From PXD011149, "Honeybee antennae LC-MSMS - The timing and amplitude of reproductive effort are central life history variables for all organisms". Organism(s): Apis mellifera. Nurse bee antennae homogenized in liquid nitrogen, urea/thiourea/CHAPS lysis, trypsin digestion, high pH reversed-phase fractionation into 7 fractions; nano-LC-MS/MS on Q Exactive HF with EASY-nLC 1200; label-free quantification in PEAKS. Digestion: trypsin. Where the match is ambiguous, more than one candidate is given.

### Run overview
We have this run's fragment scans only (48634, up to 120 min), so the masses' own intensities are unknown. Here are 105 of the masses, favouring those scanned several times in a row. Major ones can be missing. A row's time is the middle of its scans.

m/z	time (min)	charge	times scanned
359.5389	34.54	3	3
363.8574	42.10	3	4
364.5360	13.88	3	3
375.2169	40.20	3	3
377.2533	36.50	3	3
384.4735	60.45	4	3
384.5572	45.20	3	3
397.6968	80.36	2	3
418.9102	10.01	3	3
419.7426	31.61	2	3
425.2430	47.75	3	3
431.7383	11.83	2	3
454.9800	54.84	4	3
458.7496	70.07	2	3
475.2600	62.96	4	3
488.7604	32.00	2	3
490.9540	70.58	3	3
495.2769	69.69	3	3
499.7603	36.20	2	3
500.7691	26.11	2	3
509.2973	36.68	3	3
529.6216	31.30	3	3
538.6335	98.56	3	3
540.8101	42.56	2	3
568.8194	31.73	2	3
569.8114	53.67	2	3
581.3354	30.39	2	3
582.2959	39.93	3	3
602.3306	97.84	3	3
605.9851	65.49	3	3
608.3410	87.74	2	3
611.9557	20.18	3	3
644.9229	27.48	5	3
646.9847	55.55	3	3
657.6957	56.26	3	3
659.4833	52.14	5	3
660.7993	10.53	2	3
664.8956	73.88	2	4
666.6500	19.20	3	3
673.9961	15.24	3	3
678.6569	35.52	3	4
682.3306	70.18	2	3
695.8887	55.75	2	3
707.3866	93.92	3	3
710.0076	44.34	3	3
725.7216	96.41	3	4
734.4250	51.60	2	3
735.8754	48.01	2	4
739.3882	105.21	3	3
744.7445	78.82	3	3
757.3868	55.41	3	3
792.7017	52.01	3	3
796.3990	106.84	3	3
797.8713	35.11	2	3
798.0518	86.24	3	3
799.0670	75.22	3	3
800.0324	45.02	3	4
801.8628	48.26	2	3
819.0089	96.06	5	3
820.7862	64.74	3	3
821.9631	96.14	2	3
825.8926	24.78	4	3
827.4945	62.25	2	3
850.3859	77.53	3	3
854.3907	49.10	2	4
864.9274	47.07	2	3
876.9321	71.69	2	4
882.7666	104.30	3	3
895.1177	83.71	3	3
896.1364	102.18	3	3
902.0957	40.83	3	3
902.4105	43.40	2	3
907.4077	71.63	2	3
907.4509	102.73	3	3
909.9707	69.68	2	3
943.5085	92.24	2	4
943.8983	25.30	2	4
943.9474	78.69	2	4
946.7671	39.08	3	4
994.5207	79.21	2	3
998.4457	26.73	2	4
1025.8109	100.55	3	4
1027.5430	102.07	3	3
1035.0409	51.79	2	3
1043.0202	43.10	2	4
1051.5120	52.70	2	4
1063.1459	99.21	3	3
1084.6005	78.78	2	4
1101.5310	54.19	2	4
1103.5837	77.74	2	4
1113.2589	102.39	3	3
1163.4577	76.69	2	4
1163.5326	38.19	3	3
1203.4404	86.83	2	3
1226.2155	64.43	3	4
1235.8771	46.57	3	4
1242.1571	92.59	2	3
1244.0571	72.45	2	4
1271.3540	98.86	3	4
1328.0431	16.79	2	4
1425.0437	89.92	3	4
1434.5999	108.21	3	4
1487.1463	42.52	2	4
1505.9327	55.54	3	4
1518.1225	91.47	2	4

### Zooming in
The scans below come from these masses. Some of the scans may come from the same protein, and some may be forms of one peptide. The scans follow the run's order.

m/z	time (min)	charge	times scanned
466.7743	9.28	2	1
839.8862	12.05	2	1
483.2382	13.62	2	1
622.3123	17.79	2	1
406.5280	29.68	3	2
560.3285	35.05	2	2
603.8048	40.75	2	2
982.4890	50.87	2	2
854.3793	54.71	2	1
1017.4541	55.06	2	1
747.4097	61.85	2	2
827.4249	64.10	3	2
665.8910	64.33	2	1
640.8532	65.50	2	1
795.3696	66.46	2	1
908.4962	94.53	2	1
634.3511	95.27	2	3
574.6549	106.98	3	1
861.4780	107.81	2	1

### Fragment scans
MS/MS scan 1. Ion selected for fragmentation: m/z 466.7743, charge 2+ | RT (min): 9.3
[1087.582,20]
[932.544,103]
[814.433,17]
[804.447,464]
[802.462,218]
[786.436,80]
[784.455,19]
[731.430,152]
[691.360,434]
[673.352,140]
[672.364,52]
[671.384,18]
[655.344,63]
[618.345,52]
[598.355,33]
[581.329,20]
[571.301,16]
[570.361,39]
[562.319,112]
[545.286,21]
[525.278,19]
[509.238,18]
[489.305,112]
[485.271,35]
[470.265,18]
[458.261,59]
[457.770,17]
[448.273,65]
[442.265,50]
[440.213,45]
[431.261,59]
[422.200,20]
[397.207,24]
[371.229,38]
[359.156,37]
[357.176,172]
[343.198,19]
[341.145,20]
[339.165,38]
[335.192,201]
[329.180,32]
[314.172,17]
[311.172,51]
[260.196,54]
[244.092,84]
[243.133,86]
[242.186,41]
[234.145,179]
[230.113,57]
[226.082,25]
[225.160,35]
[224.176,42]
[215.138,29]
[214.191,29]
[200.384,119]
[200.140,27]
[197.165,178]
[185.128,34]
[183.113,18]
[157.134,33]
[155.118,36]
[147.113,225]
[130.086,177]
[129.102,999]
Interpretation: KIENLTSK
Posterior probability: 99%
From: Epoxide hydrolase (406152, A0A7M7R746)
Peak annotations:
y1-H2O	129.102
y7	804.447
y6	691.360
y1	147.113
y3	335.192
y2	234.145
y1-NH3	130.086
int. IEN	357.176
y6-H2O	673.352
y5	562.319
prec	932.544
int. IE	243.133
int. EN	244.092
b7	786.436
y4	448.273
prec-NH3^2	458.261
int. NLT-H2O	311.172
b2-H2O	224.176
b2	242.186
a5	570.361
int. IEN-H2O	339.165
b3	371.229
b4	485.271
b2-NH3	225.160
b5	598.355
int. NLT	329.180
a2	214.191
int. LT	215.138
int. EN-H2O	226.082
b5-NH3	581.329
prec-H2O^2	457.770

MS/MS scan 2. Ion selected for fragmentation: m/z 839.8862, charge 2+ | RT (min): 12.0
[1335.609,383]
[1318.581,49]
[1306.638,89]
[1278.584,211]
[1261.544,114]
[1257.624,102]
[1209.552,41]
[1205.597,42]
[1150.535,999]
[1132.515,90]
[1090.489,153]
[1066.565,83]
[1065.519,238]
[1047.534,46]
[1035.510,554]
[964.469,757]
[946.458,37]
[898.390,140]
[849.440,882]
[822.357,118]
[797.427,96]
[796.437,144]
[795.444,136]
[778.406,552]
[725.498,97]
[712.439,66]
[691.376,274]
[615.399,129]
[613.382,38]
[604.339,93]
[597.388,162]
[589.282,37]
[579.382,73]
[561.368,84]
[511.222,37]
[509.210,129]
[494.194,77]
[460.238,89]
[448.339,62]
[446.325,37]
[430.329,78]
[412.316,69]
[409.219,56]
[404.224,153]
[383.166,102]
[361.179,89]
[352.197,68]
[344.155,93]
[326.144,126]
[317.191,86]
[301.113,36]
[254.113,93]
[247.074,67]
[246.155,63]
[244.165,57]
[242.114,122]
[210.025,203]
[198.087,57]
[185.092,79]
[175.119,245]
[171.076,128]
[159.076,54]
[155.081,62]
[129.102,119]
Interpretation: AGGGTGQDADASSSLSAAR
Posterior probability: 99%
From: Calcium-dependent secretion activator isoform X1 (408653, A0A7M7IMV1)
Peak annotations:
y12	1150.535
y9	849.440
y10	964.469
y11	1035.510
y8	778.406
y14	1335.609
y7	691.376
y1	175.119
y13	1278.584
y4	404.224
b5-H2O	326.144
y13-NH3	1261.544
b6-H2O	383.166
b5	344.155
y6	604.339
y12-H2O	1132.515
y3	317.191
y2	246.155
int. GT	159.076
y14-NH3	1318.581
b7-H2O	511.222
y10-H2O	946.458
int. GQD	301.113

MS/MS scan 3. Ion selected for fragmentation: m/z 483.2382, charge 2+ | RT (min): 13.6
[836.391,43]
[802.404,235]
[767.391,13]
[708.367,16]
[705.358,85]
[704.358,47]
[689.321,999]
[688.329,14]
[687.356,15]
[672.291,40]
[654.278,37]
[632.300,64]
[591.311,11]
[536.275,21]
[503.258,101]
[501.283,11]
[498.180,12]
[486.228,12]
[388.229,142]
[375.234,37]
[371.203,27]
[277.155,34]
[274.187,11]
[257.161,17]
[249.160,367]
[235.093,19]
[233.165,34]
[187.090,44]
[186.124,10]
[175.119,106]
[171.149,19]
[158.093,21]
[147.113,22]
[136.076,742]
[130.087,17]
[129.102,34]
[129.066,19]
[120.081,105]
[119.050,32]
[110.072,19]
Interpretation: YLGEDNVR
Posterior probability: 99%
From: Kynurenine--oxoglutarate transaminase 3-like (LOC724811, A0A7M7L3I9)
Peak annotations:
y6	689.321
imm Y	136.076
a2	249.160
y7	802.404
y3	388.229
y1	175.119
y4	503.258
y5	632.300
y6-NH3	672.291
b2	277.155
y3-NH3	371.203
y1-NH3	158.093
y2-NH3	257.161
y4-NH3	486.228
y2	274.187

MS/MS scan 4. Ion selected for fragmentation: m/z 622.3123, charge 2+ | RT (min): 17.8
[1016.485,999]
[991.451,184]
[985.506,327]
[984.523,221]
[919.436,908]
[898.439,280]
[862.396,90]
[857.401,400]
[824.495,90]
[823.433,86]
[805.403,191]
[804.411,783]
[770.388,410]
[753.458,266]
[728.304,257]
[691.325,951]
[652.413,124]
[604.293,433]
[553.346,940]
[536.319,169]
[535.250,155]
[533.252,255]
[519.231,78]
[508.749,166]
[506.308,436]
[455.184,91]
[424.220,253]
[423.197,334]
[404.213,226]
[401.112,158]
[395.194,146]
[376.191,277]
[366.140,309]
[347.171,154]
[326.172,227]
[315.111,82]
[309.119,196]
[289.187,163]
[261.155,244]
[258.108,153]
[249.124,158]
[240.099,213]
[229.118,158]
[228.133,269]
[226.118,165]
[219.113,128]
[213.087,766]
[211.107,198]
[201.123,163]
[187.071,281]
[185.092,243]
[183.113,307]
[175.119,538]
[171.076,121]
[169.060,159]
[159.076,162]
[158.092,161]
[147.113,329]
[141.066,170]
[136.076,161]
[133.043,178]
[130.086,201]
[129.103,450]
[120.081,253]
Interpretation: INPDLSAEDAAK
Posterior probability: 99%
From: 6-phosphogluconolactonase (551785, A0A7M7TFR9)
Peak annotations:
y10	1016.485
y7	691.325
y9	919.436
y8	804.411
y1-H2O	129.103
y6	604.293
y1	147.113
b2	228.133
y5	533.252
int. PDL	326.172
y4	404.213
y1-NH3	130.086
b2-NH3	211.107
y10^2	508.749
y2-NH3	201.123
y3	289.187
Another precursor seems to contribute: EGASGAFAQYNK (2+, m/z 621.79): b2 187.071, b3 258.108, y2 261.155, y3 424.220, y6 770.388, y8 898.439

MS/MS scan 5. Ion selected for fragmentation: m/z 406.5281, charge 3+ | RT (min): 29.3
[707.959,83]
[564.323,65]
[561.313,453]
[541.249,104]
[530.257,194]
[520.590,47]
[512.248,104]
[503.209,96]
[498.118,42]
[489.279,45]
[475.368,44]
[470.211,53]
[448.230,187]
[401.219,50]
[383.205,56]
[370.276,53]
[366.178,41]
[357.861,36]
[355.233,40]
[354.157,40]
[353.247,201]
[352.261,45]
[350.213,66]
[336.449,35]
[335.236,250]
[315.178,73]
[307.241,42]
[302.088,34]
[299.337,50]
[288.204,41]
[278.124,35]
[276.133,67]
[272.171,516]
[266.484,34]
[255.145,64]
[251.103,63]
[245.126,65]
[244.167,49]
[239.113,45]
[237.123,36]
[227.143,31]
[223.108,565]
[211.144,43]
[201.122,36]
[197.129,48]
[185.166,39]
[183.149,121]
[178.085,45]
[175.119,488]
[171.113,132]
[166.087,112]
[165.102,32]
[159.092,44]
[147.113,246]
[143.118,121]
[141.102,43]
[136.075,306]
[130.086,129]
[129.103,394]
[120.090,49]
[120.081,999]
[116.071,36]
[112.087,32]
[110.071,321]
Interpretation: GGHFAAFEEPR
Posterior probability: 99%
From: Epoxide hydrolase (406152, A0A7M7R746)
Peak annotations:
imm F	120.081
y2	272.171
y1	175.119
imm H	110.071
y4	530.257
y4-H2O	512.248
b6	541.249
int. FEEP	503.209
y2-NH3	255.145
y3-H2O	383.205
b5	470.211
y3	401.219
imm R-NH3	112.087

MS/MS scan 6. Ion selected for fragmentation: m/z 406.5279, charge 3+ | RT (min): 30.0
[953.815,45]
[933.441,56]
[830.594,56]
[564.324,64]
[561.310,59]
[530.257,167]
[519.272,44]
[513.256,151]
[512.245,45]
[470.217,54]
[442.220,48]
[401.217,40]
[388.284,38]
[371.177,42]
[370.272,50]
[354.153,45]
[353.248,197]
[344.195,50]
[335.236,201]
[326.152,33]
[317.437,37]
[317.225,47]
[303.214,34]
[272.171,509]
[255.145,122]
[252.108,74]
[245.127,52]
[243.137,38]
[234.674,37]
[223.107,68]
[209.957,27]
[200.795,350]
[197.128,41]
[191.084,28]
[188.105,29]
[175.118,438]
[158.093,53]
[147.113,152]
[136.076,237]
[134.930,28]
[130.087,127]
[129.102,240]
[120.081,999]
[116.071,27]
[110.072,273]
Same precursor as scan 5. Shared peaks include that scan's b5, y1, y2, y3 and y4.
Interpretation: GGHFAAFEEPR
Posterior probability: 99%
From: Epoxide hydrolase (406152, A0A7M7R746)
Peak annotations:
imm F	120.081
y2	272.171
y1	175.118
imm H	110.072
y4	530.257
y2-NH3	255.145
b3	252.108
b5	470.217
y1-NH3	158.093
a5	442.220
y4-H2O	512.245
y3	401.217
b4-H2O^2	191.084

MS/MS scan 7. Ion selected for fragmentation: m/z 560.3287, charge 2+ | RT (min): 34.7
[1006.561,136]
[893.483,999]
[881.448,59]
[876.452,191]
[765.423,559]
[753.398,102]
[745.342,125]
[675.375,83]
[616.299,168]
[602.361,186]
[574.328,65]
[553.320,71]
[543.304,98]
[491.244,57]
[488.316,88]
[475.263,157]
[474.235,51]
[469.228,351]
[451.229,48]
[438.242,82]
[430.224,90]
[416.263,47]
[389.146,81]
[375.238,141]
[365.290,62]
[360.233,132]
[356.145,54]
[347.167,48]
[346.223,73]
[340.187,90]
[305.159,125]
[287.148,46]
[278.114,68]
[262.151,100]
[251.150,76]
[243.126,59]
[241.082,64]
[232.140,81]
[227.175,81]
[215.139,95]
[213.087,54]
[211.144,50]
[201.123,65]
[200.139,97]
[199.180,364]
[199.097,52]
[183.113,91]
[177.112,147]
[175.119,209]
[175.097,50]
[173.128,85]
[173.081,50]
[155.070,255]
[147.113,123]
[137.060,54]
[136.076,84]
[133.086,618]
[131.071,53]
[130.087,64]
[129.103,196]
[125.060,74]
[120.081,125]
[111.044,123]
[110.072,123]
Interpretation: IIQYNIISR
Posterior probability: 99%
From: Epoxide hydrolase (406152, A0A7M7R746)
Peak annotations:
y7	893.483
y6	765.423
a2	199.180
y1	175.119
y7-NH3	876.452
y5	602.361
y3	375.238
y8	1006.561
y2	262.151
y4	488.316
imm Y	136.076
y7-H2O^2	438.242
b2	227.175

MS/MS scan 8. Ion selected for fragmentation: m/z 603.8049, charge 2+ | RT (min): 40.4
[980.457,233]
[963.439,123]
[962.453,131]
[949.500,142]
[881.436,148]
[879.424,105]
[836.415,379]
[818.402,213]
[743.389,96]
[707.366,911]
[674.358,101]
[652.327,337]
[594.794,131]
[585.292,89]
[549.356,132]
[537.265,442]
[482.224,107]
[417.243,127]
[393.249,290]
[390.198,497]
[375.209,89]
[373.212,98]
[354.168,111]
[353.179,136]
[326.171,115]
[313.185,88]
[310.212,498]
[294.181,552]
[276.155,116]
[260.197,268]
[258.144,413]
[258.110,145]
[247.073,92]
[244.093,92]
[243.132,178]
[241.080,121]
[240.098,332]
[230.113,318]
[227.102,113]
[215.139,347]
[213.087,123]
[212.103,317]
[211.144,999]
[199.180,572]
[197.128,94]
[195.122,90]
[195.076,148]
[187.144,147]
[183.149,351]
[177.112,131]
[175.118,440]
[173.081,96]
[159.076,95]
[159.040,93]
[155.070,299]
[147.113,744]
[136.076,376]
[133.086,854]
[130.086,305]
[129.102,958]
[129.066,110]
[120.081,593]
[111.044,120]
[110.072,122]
Interpretation: QELEGLFNEK
Posterior probability: 99%
From: Kynurenine--oxoglutarate transaminase 3-like (LOC724811, A0A7M7L3I9)
Peak annotations:
y1-H2O	129.102
y6	707.366
y1	147.113
imm F	120.081
y3	390.198
y4	537.265
y2-H2O	258.144
y7	836.415
b6-H2O	652.327
b2-H2O	240.098
a2	230.113
y1-NH3	130.086
y7-H2O	818.402
b2	258.110
y8	949.500
b3-H2O	353.179
prec-H2O^2	594.794
b2-NH3	241.080
y2	276.155
b3-NH3	354.168
b4-H2O	482.224

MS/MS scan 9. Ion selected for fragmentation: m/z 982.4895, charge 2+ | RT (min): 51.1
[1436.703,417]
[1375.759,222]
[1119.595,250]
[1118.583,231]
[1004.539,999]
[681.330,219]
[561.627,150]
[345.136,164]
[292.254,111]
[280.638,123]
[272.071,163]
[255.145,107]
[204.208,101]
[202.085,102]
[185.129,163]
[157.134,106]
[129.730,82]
Interpretation: ALADSATSENPLLNQYTR
Posterior probability: 60%
From: Kynurenine--oxoglutarate transaminase 3-like (LOC724811, A0A7M7L3I9), if the peptide is right
Peak annotations:
y8	1004.539
y9 M+1	1119.595
y9	1118.583
y5	681.330
b2	185.129
a2	157.134

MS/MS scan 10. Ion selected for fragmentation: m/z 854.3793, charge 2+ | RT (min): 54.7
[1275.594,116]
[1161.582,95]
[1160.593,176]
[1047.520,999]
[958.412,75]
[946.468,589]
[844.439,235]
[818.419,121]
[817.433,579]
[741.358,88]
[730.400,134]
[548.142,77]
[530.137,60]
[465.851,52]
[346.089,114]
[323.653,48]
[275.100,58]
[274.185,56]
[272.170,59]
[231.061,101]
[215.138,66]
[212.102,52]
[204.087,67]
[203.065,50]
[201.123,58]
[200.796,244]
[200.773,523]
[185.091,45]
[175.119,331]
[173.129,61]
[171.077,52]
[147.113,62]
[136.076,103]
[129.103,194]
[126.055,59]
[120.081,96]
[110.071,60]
Interpretation: DDDSDLTESGWNVVR
Posterior probability: 99%
From: Uncharacterized protein LOC410736 isoform X1 (LOC410736, A0A7M7IEF2)
Peak annotations:
y9	1047.520
y8	946.468
y7	817.433
y1	175.119
y10	1160.593
y6	730.400
b3	346.089
b2	231.061
b5	548.142
int. LT	215.138
b5-H2O	530.137
y2	274.185
a2	203.065

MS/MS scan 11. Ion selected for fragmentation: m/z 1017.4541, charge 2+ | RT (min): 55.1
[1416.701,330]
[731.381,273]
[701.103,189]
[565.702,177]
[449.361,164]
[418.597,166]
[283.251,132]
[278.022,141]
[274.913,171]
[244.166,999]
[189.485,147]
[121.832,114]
Interpretation: MHNDDADIDYINERNAK
Posterior probability: 60%
From: Pre-mRNA-splicing factor SYF2 (LOC410547, A0A7M7R4G0), if the peptide is right
Peak annotations:
y6	731.381

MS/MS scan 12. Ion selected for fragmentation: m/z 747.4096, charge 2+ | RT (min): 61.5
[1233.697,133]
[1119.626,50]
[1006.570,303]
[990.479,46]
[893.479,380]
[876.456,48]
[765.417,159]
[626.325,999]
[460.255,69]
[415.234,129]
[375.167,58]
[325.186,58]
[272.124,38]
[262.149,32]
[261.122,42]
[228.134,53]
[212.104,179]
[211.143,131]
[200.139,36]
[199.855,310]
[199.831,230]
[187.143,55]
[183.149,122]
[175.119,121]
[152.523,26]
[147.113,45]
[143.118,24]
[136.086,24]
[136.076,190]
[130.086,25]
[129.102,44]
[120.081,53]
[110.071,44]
Compared with scan 7, this peptide measures about 374.16 Da heavier. The peaks in common include scan 7's y1, y2, y6, y7 and y8.
Interpretation: YPNIIQYNIISR
Posterior probability: 99%
From: Epoxide hydrolase (406152, A0A7M7R746)
Peak annotations:
y7	893.479
y8	1006.570
imm Y	136.076
y6	765.417
y10	1233.697
y1	175.119
int. PNI	325.186
b3	375.167
y7-NH3	876.456
b2	261.122
y2	262.149

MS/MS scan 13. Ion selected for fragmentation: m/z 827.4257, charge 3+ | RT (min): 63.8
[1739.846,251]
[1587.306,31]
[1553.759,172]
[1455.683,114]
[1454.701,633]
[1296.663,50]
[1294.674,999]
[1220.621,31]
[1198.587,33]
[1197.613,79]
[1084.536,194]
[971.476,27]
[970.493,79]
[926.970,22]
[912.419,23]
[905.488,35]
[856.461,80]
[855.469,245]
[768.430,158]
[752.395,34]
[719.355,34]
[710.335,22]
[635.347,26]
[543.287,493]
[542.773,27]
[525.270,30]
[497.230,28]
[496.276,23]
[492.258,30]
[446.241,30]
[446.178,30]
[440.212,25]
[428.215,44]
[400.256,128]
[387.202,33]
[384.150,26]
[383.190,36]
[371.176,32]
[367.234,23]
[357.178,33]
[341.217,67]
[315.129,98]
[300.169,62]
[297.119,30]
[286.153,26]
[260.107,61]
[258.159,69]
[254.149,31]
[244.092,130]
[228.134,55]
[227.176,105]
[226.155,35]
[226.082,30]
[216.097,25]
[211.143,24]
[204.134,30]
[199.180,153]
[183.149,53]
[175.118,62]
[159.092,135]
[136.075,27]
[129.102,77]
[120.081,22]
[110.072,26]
Interpretation: LLNEASLWVC[Carbamidomethyl]PINDSPKPPSSR
Posterior probability: 99%
From: 6-phosphogluconolactonase (551785, A0A7M7TFR9)
Peak annotations:
y12	1294.674
y13	1454.701
y5	543.287
y15	1739.846
y8	855.469
y10	1084.536
y14	1553.759
y7	768.430
a2	199.180
imm W	159.092
int. NE	244.092
b2	227.176
int. NEA	315.129
y11	1197.613
y9	970.493
int. WV-CO	258.159
b3	341.217
int. LW	300.169
y1	175.118
int. VC[Carbamidomethyl]	260.107
int. LN	228.134
int. PI-CO	183.149
int. LNEA	428.215
int. PK	226.155
int. LNE	357.178
int. SLW	387.202
int. C[Carbamidomethyl]PI	371.176
int. NEA-H2O	297.119
int. NE-H2O	226.082
y10^2	542.773
int. WV	286.153
int. PIND	440.212
int. NE-CO	216.097
int. PI	211.143
y16^2	926.970

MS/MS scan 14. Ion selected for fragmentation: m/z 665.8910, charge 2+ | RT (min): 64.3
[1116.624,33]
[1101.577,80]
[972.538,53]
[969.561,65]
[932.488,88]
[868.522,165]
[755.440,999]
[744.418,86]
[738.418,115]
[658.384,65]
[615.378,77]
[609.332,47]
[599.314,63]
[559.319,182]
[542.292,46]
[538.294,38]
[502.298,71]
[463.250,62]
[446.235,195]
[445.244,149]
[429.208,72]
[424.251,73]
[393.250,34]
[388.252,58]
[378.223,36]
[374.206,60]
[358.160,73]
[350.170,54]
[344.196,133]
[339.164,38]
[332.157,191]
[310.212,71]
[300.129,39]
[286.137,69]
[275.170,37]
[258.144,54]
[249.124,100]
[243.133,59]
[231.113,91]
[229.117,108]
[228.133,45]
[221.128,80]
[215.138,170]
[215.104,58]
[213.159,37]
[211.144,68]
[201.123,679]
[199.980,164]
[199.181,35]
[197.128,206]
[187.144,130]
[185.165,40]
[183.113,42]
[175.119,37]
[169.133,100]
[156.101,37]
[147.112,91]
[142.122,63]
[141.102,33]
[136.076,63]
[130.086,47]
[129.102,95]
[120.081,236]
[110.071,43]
Interpretation: ITFTLPVINNAK
Posterior probability: 99%
From: 6-phosphogluconolactonase (551785, A0A7M7TFR9)
Peak annotations:
y7	755.440
y2-NH3	201.123
imm F	120.081
b2-H2O	197.128
y4	446.235
int. TFT-H2O	332.157
y5	559.319
b2	215.138
y8	868.522
b4-H2O	445.244
b3-H2O	344.196
a2	187.144
y7-NH3	738.418
int. TF	249.124
y1-H2O	129.102
int. TF-H2O	231.113
y1	147.112
int. TF-CO	221.128
int. PVIN	424.251
y4-NH3	429.208
int. LPV	310.212
int. LP	211.144
y9	969.561
y6	658.384
b4	463.250
int. TFT	350.170
y1-NH3	130.086
int. PVINNA	609.332
y5-NH3	542.292
int. IN	228.133
int. VI-CO	185.165
int. NNA	300.129
int. PVINN	538.294
int. VI	213.159
y7^2	378.223
y10	1116.624

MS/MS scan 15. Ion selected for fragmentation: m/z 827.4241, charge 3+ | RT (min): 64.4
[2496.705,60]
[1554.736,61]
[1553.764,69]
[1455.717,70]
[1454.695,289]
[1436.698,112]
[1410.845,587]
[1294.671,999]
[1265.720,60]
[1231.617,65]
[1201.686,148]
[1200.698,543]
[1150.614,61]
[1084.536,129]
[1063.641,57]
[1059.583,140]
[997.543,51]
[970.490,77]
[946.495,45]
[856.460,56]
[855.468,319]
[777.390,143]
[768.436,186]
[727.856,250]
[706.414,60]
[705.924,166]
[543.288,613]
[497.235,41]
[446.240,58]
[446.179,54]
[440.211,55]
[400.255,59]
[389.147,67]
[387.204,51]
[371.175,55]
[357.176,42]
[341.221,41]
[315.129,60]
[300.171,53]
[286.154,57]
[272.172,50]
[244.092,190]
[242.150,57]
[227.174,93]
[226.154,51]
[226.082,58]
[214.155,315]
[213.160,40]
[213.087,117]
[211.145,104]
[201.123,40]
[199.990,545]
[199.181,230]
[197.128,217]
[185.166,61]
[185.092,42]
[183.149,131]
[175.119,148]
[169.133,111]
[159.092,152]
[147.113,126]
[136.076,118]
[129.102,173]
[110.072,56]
Same precursor as scan 13. Shared peaks include scan 13's y5, y7, y8, y9, y10, y12, y13 and y14.
Interpretation: LLNEASLWVC[Carbamidomethyl]PINDSPKPPSSR
Posterior probability: 99%
From: 6-phosphogluconolactonase (551785, A0A7M7TFR9)
Peak annotations:
y12	1294.671
y5	543.288
y8	855.468
y13	1454.695
y13^2	727.856
a2	199.181
int. NE	244.092
y7	768.436
imm W	159.092
y1	175.119
y14^2	777.390
int. PI-CO	183.149
y10	1084.536
y13-H2O	1436.698
int. PI	211.145
b2	227.174
y9	970.490
y14	1553.764
int. NEA	315.129
int. NE-H2O	226.082
y4	446.240
int. WV	286.154
int. PIND	440.211
int. C[Carbamidomethyl]PI	371.175
int. LW	300.171
int. SLW	387.204
int. PK	226.154
int. SP	185.092
int. LNE	357.176
b3	341.221
int. SL	201.123

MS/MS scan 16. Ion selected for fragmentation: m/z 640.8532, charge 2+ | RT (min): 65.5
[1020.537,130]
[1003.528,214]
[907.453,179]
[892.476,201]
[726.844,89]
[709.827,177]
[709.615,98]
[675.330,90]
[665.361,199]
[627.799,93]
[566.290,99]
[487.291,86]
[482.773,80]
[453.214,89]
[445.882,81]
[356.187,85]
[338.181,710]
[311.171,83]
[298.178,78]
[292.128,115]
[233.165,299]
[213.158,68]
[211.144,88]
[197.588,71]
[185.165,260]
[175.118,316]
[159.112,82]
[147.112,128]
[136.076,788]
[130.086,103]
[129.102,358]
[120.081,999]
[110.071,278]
Interpretation: FLQNLVLDYR
Posterior probability: 99%
From: Calcium-dependent secretion activator isoform X1 (408653, A0A7M7IMV1)
Peak annotations:
imm F	120.081
imm Y	136.076
y2	338.181
y1	175.118
a2	233.165
int. LV-CO	185.165
y8-NH3	1003.528
y7	892.476
y5	665.361
y8	1020.537
y4	566.290
y3	453.214
int. LV	213.158

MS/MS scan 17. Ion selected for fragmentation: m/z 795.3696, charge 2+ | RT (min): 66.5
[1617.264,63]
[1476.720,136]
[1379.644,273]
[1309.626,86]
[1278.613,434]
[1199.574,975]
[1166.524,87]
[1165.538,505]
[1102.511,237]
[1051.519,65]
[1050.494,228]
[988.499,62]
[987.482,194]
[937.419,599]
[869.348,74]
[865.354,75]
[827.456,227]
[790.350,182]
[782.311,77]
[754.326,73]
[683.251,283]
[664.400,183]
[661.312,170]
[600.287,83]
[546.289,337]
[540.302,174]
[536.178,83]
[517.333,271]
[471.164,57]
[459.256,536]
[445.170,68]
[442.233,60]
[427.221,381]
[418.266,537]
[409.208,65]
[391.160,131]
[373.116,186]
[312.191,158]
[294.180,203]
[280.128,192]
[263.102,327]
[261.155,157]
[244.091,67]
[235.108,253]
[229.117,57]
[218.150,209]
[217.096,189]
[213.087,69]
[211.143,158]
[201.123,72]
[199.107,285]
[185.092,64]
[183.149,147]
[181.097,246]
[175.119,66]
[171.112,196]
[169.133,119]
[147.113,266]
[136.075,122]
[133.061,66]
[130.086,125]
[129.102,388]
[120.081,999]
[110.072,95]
Interpretation: FDQPDC[Carbamidomethyl]YFVSLAK
Posterior probability: 99%
From: Kynurenine--oxoglutarate transaminase 3-like (LOC724811, A0A7M7L3I9)
Peak annotations:
imm F	120.081
y10	1199.574
y4	418.266
y1-H2O	129.102
b2	263.102
int. PDC[Carbamidomethyl]YF	683.251
y5	517.333
y1	147.113
a2	235.108
y9	1102.511
y7	827.456
y2	218.150
y8	987.482
int. PDC[Carbamidomethyl]	373.116
y6	664.400
b3	391.160
y1-NH3	130.086
imm Y	136.075
y11-H2O	1309.626
int. PDC[Carbamidomethyl]Y	536.178
y10^2	600.287
int. PDC[Carbamidomethyl]YFV	782.311
y2-NH3	201.123
Another precursor seems to contribute: IPTIDLFEDSPTNK (2+, m/z 795.41): b2 211.143, y2 261.155, b3 312.191, y4 459.256, b5 540.302, y5 546.289, y6 661.312, y7 790.350, y8 937.419, y10 1165.538, y11 1278.613, y13 1476.720

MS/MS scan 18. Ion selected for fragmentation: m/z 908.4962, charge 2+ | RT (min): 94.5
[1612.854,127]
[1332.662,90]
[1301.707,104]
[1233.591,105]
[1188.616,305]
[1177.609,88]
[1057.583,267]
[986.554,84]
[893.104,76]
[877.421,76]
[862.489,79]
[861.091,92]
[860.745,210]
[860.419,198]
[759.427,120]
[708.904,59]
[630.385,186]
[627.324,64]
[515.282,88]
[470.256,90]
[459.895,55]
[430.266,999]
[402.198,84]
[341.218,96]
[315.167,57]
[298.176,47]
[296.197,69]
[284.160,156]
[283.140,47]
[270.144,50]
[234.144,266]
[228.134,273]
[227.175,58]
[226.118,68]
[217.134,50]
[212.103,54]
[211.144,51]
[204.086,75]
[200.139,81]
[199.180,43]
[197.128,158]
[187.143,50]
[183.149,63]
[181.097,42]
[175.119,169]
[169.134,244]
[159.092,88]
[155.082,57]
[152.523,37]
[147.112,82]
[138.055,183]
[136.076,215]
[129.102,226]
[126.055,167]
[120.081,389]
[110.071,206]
Interpretation: SSINLLMANLESLPVSK
Posterior probability: 99%
From: Calcium-dependent secretion activator isoform X1 (408653, A0A7M7IMV1)
Peak annotations:
y4	430.266
y11	1188.616
b10	1057.583
y2	234.144
y1-H2O	129.102
y6	630.385
int. PVS	284.160
y7	759.427
y12	1301.707
int. INL	341.218
b5	515.282
b4	402.198
y9	986.554
y1	147.112
int. SIN	315.167
b3-H2O	270.144
int. SLP	298.176

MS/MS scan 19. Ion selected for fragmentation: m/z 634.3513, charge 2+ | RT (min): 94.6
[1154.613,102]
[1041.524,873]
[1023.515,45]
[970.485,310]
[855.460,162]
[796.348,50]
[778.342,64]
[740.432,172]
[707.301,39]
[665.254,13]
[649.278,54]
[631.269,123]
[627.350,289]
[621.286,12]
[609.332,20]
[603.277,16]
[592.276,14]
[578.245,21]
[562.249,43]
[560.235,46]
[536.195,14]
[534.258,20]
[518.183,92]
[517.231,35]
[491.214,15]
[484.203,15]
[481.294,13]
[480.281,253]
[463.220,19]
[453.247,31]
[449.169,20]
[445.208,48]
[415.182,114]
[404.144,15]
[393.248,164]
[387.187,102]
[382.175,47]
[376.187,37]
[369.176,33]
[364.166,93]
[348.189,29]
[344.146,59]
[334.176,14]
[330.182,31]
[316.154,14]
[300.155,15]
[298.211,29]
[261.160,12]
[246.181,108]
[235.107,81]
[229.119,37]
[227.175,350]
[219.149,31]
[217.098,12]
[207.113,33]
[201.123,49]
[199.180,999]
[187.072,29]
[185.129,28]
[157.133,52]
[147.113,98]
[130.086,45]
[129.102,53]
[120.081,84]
Interpretation: LLADDIFSFVK
Posterior probability: 99%
From: Epoxide hydrolase (406152, A0A7M7R746)
Peak annotations:
a2	199.180
y9	1041.524
b2	227.175
y8	970.485
y5	627.350
y4	480.281
y6	740.432
y3	393.248
y7	855.460
int. LADD	415.182
y2	246.181
y10	1154.613
y1	147.113
int. FSF-H2O	364.166
imm F	120.081
int. FS	235.107
int. DDI	344.146
y1-H2O	129.102
int. LA-CO	157.133
int. DI-CO	201.123
int. FSF	382.175
y9-H2O	1023.515
y1-NH3	130.086
int. DI	229.119
int. DIF	376.187
int. FS-CO	207.113
int. IFS-H2O	330.182
int. AD	187.072
int. IFS	348.189
b3	298.211
int. LA	185.129
int. DIFS	463.220
int. DDIF	491.214
int. LAD	300.155
int. SFV	334.176
int. IF	261.160
int. FS-H2O	217.098

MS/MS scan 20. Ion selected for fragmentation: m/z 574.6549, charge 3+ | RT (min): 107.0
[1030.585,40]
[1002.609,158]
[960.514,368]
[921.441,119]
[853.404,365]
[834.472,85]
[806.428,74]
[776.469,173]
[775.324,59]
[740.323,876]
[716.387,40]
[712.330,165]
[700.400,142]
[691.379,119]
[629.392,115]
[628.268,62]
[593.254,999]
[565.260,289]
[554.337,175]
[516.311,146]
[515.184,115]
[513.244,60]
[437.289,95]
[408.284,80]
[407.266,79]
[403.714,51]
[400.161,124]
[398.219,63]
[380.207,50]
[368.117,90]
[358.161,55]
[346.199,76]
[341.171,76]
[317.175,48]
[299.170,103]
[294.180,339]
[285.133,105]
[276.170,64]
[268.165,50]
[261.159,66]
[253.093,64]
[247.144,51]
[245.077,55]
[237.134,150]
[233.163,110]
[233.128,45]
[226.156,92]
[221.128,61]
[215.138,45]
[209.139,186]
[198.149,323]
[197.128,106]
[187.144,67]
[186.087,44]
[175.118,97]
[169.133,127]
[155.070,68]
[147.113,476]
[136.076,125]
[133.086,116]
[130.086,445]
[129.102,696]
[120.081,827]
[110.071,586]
Interpretation: VFTLDELQFIANLAK
Posterior probability: 90%
From: Kynurenine--oxoglutarate transaminase 3-like (LOC724811, A0A7M7L3I9)
Peak annotations:
imm F	120.081
y1-H2O	129.102
y1	147.113
y1-NH3	130.086
y7	776.469
y5	516.311
y6	629.392
b2	247.144

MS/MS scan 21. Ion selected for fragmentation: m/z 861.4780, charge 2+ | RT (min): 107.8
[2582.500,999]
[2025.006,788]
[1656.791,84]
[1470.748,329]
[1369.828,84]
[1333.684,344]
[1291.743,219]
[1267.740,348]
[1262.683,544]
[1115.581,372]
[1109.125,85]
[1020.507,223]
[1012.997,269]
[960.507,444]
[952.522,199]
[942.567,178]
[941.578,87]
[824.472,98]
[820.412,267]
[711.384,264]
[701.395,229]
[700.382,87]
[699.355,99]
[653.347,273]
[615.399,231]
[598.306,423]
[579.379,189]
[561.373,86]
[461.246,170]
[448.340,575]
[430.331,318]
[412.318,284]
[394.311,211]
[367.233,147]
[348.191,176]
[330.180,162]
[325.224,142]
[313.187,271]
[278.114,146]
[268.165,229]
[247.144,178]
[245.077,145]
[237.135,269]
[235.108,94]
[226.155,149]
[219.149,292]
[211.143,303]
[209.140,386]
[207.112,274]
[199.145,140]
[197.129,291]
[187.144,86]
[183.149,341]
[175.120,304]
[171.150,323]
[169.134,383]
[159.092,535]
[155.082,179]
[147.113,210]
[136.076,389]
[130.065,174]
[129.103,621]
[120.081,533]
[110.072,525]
Interpretation: VFTLDELQFIANLAK
Posterior probability: 60%
From: Kynurenine--oxoglutarate transaminase 3-like (LOC724811, A0A7M7L3I9), if the peptide is right
Peak annotations:
y1-H2O	129.103
imm F	120.081
a2	219.149
y1	147.113
b2	247.144
b3	348.191
b3-H2O	330.180
Another precursor seems to contribute: VVNYTTGPIVWGEPGTNGQHAFYQLLHQGTR (4+, m/z 860.94): y1 175.120, b2 199.145, b3 313.187, y4 461.246, y5 598.306, y6 711.384, y7 824.472, y18 2025.006

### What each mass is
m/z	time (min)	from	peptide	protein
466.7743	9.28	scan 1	KIENLTSK	Epoxide hydrolase (A0A7M7R746)
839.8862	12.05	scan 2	AGGGTGQDADASSSLSAAR	Calcium-dependent secretion activator isoform X1 (A0A7M7IMV1)
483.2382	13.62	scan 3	YLGEDNVR	Kynurenine--oxoglutarate transaminase 3-like (A0A7M7L3I9)
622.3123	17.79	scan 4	INPDLSAEDAAK	6-phosphogluconolactonase (A0A7M7TFR9)
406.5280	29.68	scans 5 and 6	GGHFAAFEEPR	Epoxide hydrolase (A0A7M7R746)
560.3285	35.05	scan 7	IIQYNIISR	Epoxide hydrolase (A0A7M7R746)
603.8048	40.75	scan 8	QELEGLFNEK	Kynurenine--oxoglutarate transaminase 3-like (A0A7M7L3I9)
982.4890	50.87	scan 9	ALADSATSENPLLNQYTR (uncertain)	Kynurenine--oxoglutarate transaminase 3-like (A0A7M7L3I9), if the peptide is right
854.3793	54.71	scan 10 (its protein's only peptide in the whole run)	DDDSDLTESGWNVVR	Uncharacterized protein LOC410736 isoform X1 (A0A7M7IEF2) (rests on one peptide)
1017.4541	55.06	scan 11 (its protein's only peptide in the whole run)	MHNDDADIDYINERNAK (uncertain)	Pre-mRNA-splicing factor SYF2 (A0A7M7R4G0), if the peptide is right (rests on one peptide)
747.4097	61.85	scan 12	YPNIIQYNIISR	Epoxide hydrolase (A0A7M7R746)
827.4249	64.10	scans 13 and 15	LLNEASLWVC[Carbamidomethyl]PINDSPKPPSSR	6-phosphogluconolactonase (A0A7M7TFR9)
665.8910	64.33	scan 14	ITFTLPVINNAK	6-phosphogluconolactonase (A0A7M7TFR9)
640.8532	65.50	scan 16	FLQNLVLDYR	Calcium-dependent secretion activator isoform X1 (A0A7M7IMV1)
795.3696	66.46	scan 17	FDQPDC[Carbamidomethyl]YFVSLAK	Kynurenine--oxoglutarate transaminase 3-like (A0A7M7L3I9)
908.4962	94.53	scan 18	SSINLLMANLESLPVSK	Calcium-dependent secretion activator isoform X1 (A0A7M7IMV1)
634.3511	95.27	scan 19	LLADDIFSFVK	Epoxide hydrolase (A0A7M7R746)
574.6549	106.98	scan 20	VFTLDELQFIANLAK	Kynurenine--oxoglutarate transaminase 3-like (A0A7M7L3I9)
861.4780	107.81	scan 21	VFTLDELQFIANLAK (uncertain)	Kynurenine--oxoglutarate transaminase 3-like (A0A7M7L3I9), if the peptide is right

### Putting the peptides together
- Scans 1, 5, 6, 7, 12 and 19: 5 peptides of Epoxide hydrolase (406152, A0A7M7R746). These scans cover residues 413-454 of its 456 residues.
- Scans 2, 16 and 18: 3 peptides of Calcium-dependent secretion activator isoform X1 (408653, A0A7M7IMV1). These scans cover residues 84-102, 382-398 and 735-744 of its 1391 residues.
- Scans 3, 8, 17 and 20: 4 peptides of Kynurenine--oxoglutarate transaminase 3-like (LOC724811, A0A7M7L3I9). These scans cover residues 193-202, 218-232, 327-339 and 418-425 of its 449 residues. Scans 9 and 21 may belong here too.
- Scans 4, 13, 14 and 15: 3 peptides of 6-phosphogluconolactonase (551785, A0A7M7TFR9). These scans cover residues 102-113 and 153-186 of its 238 residues.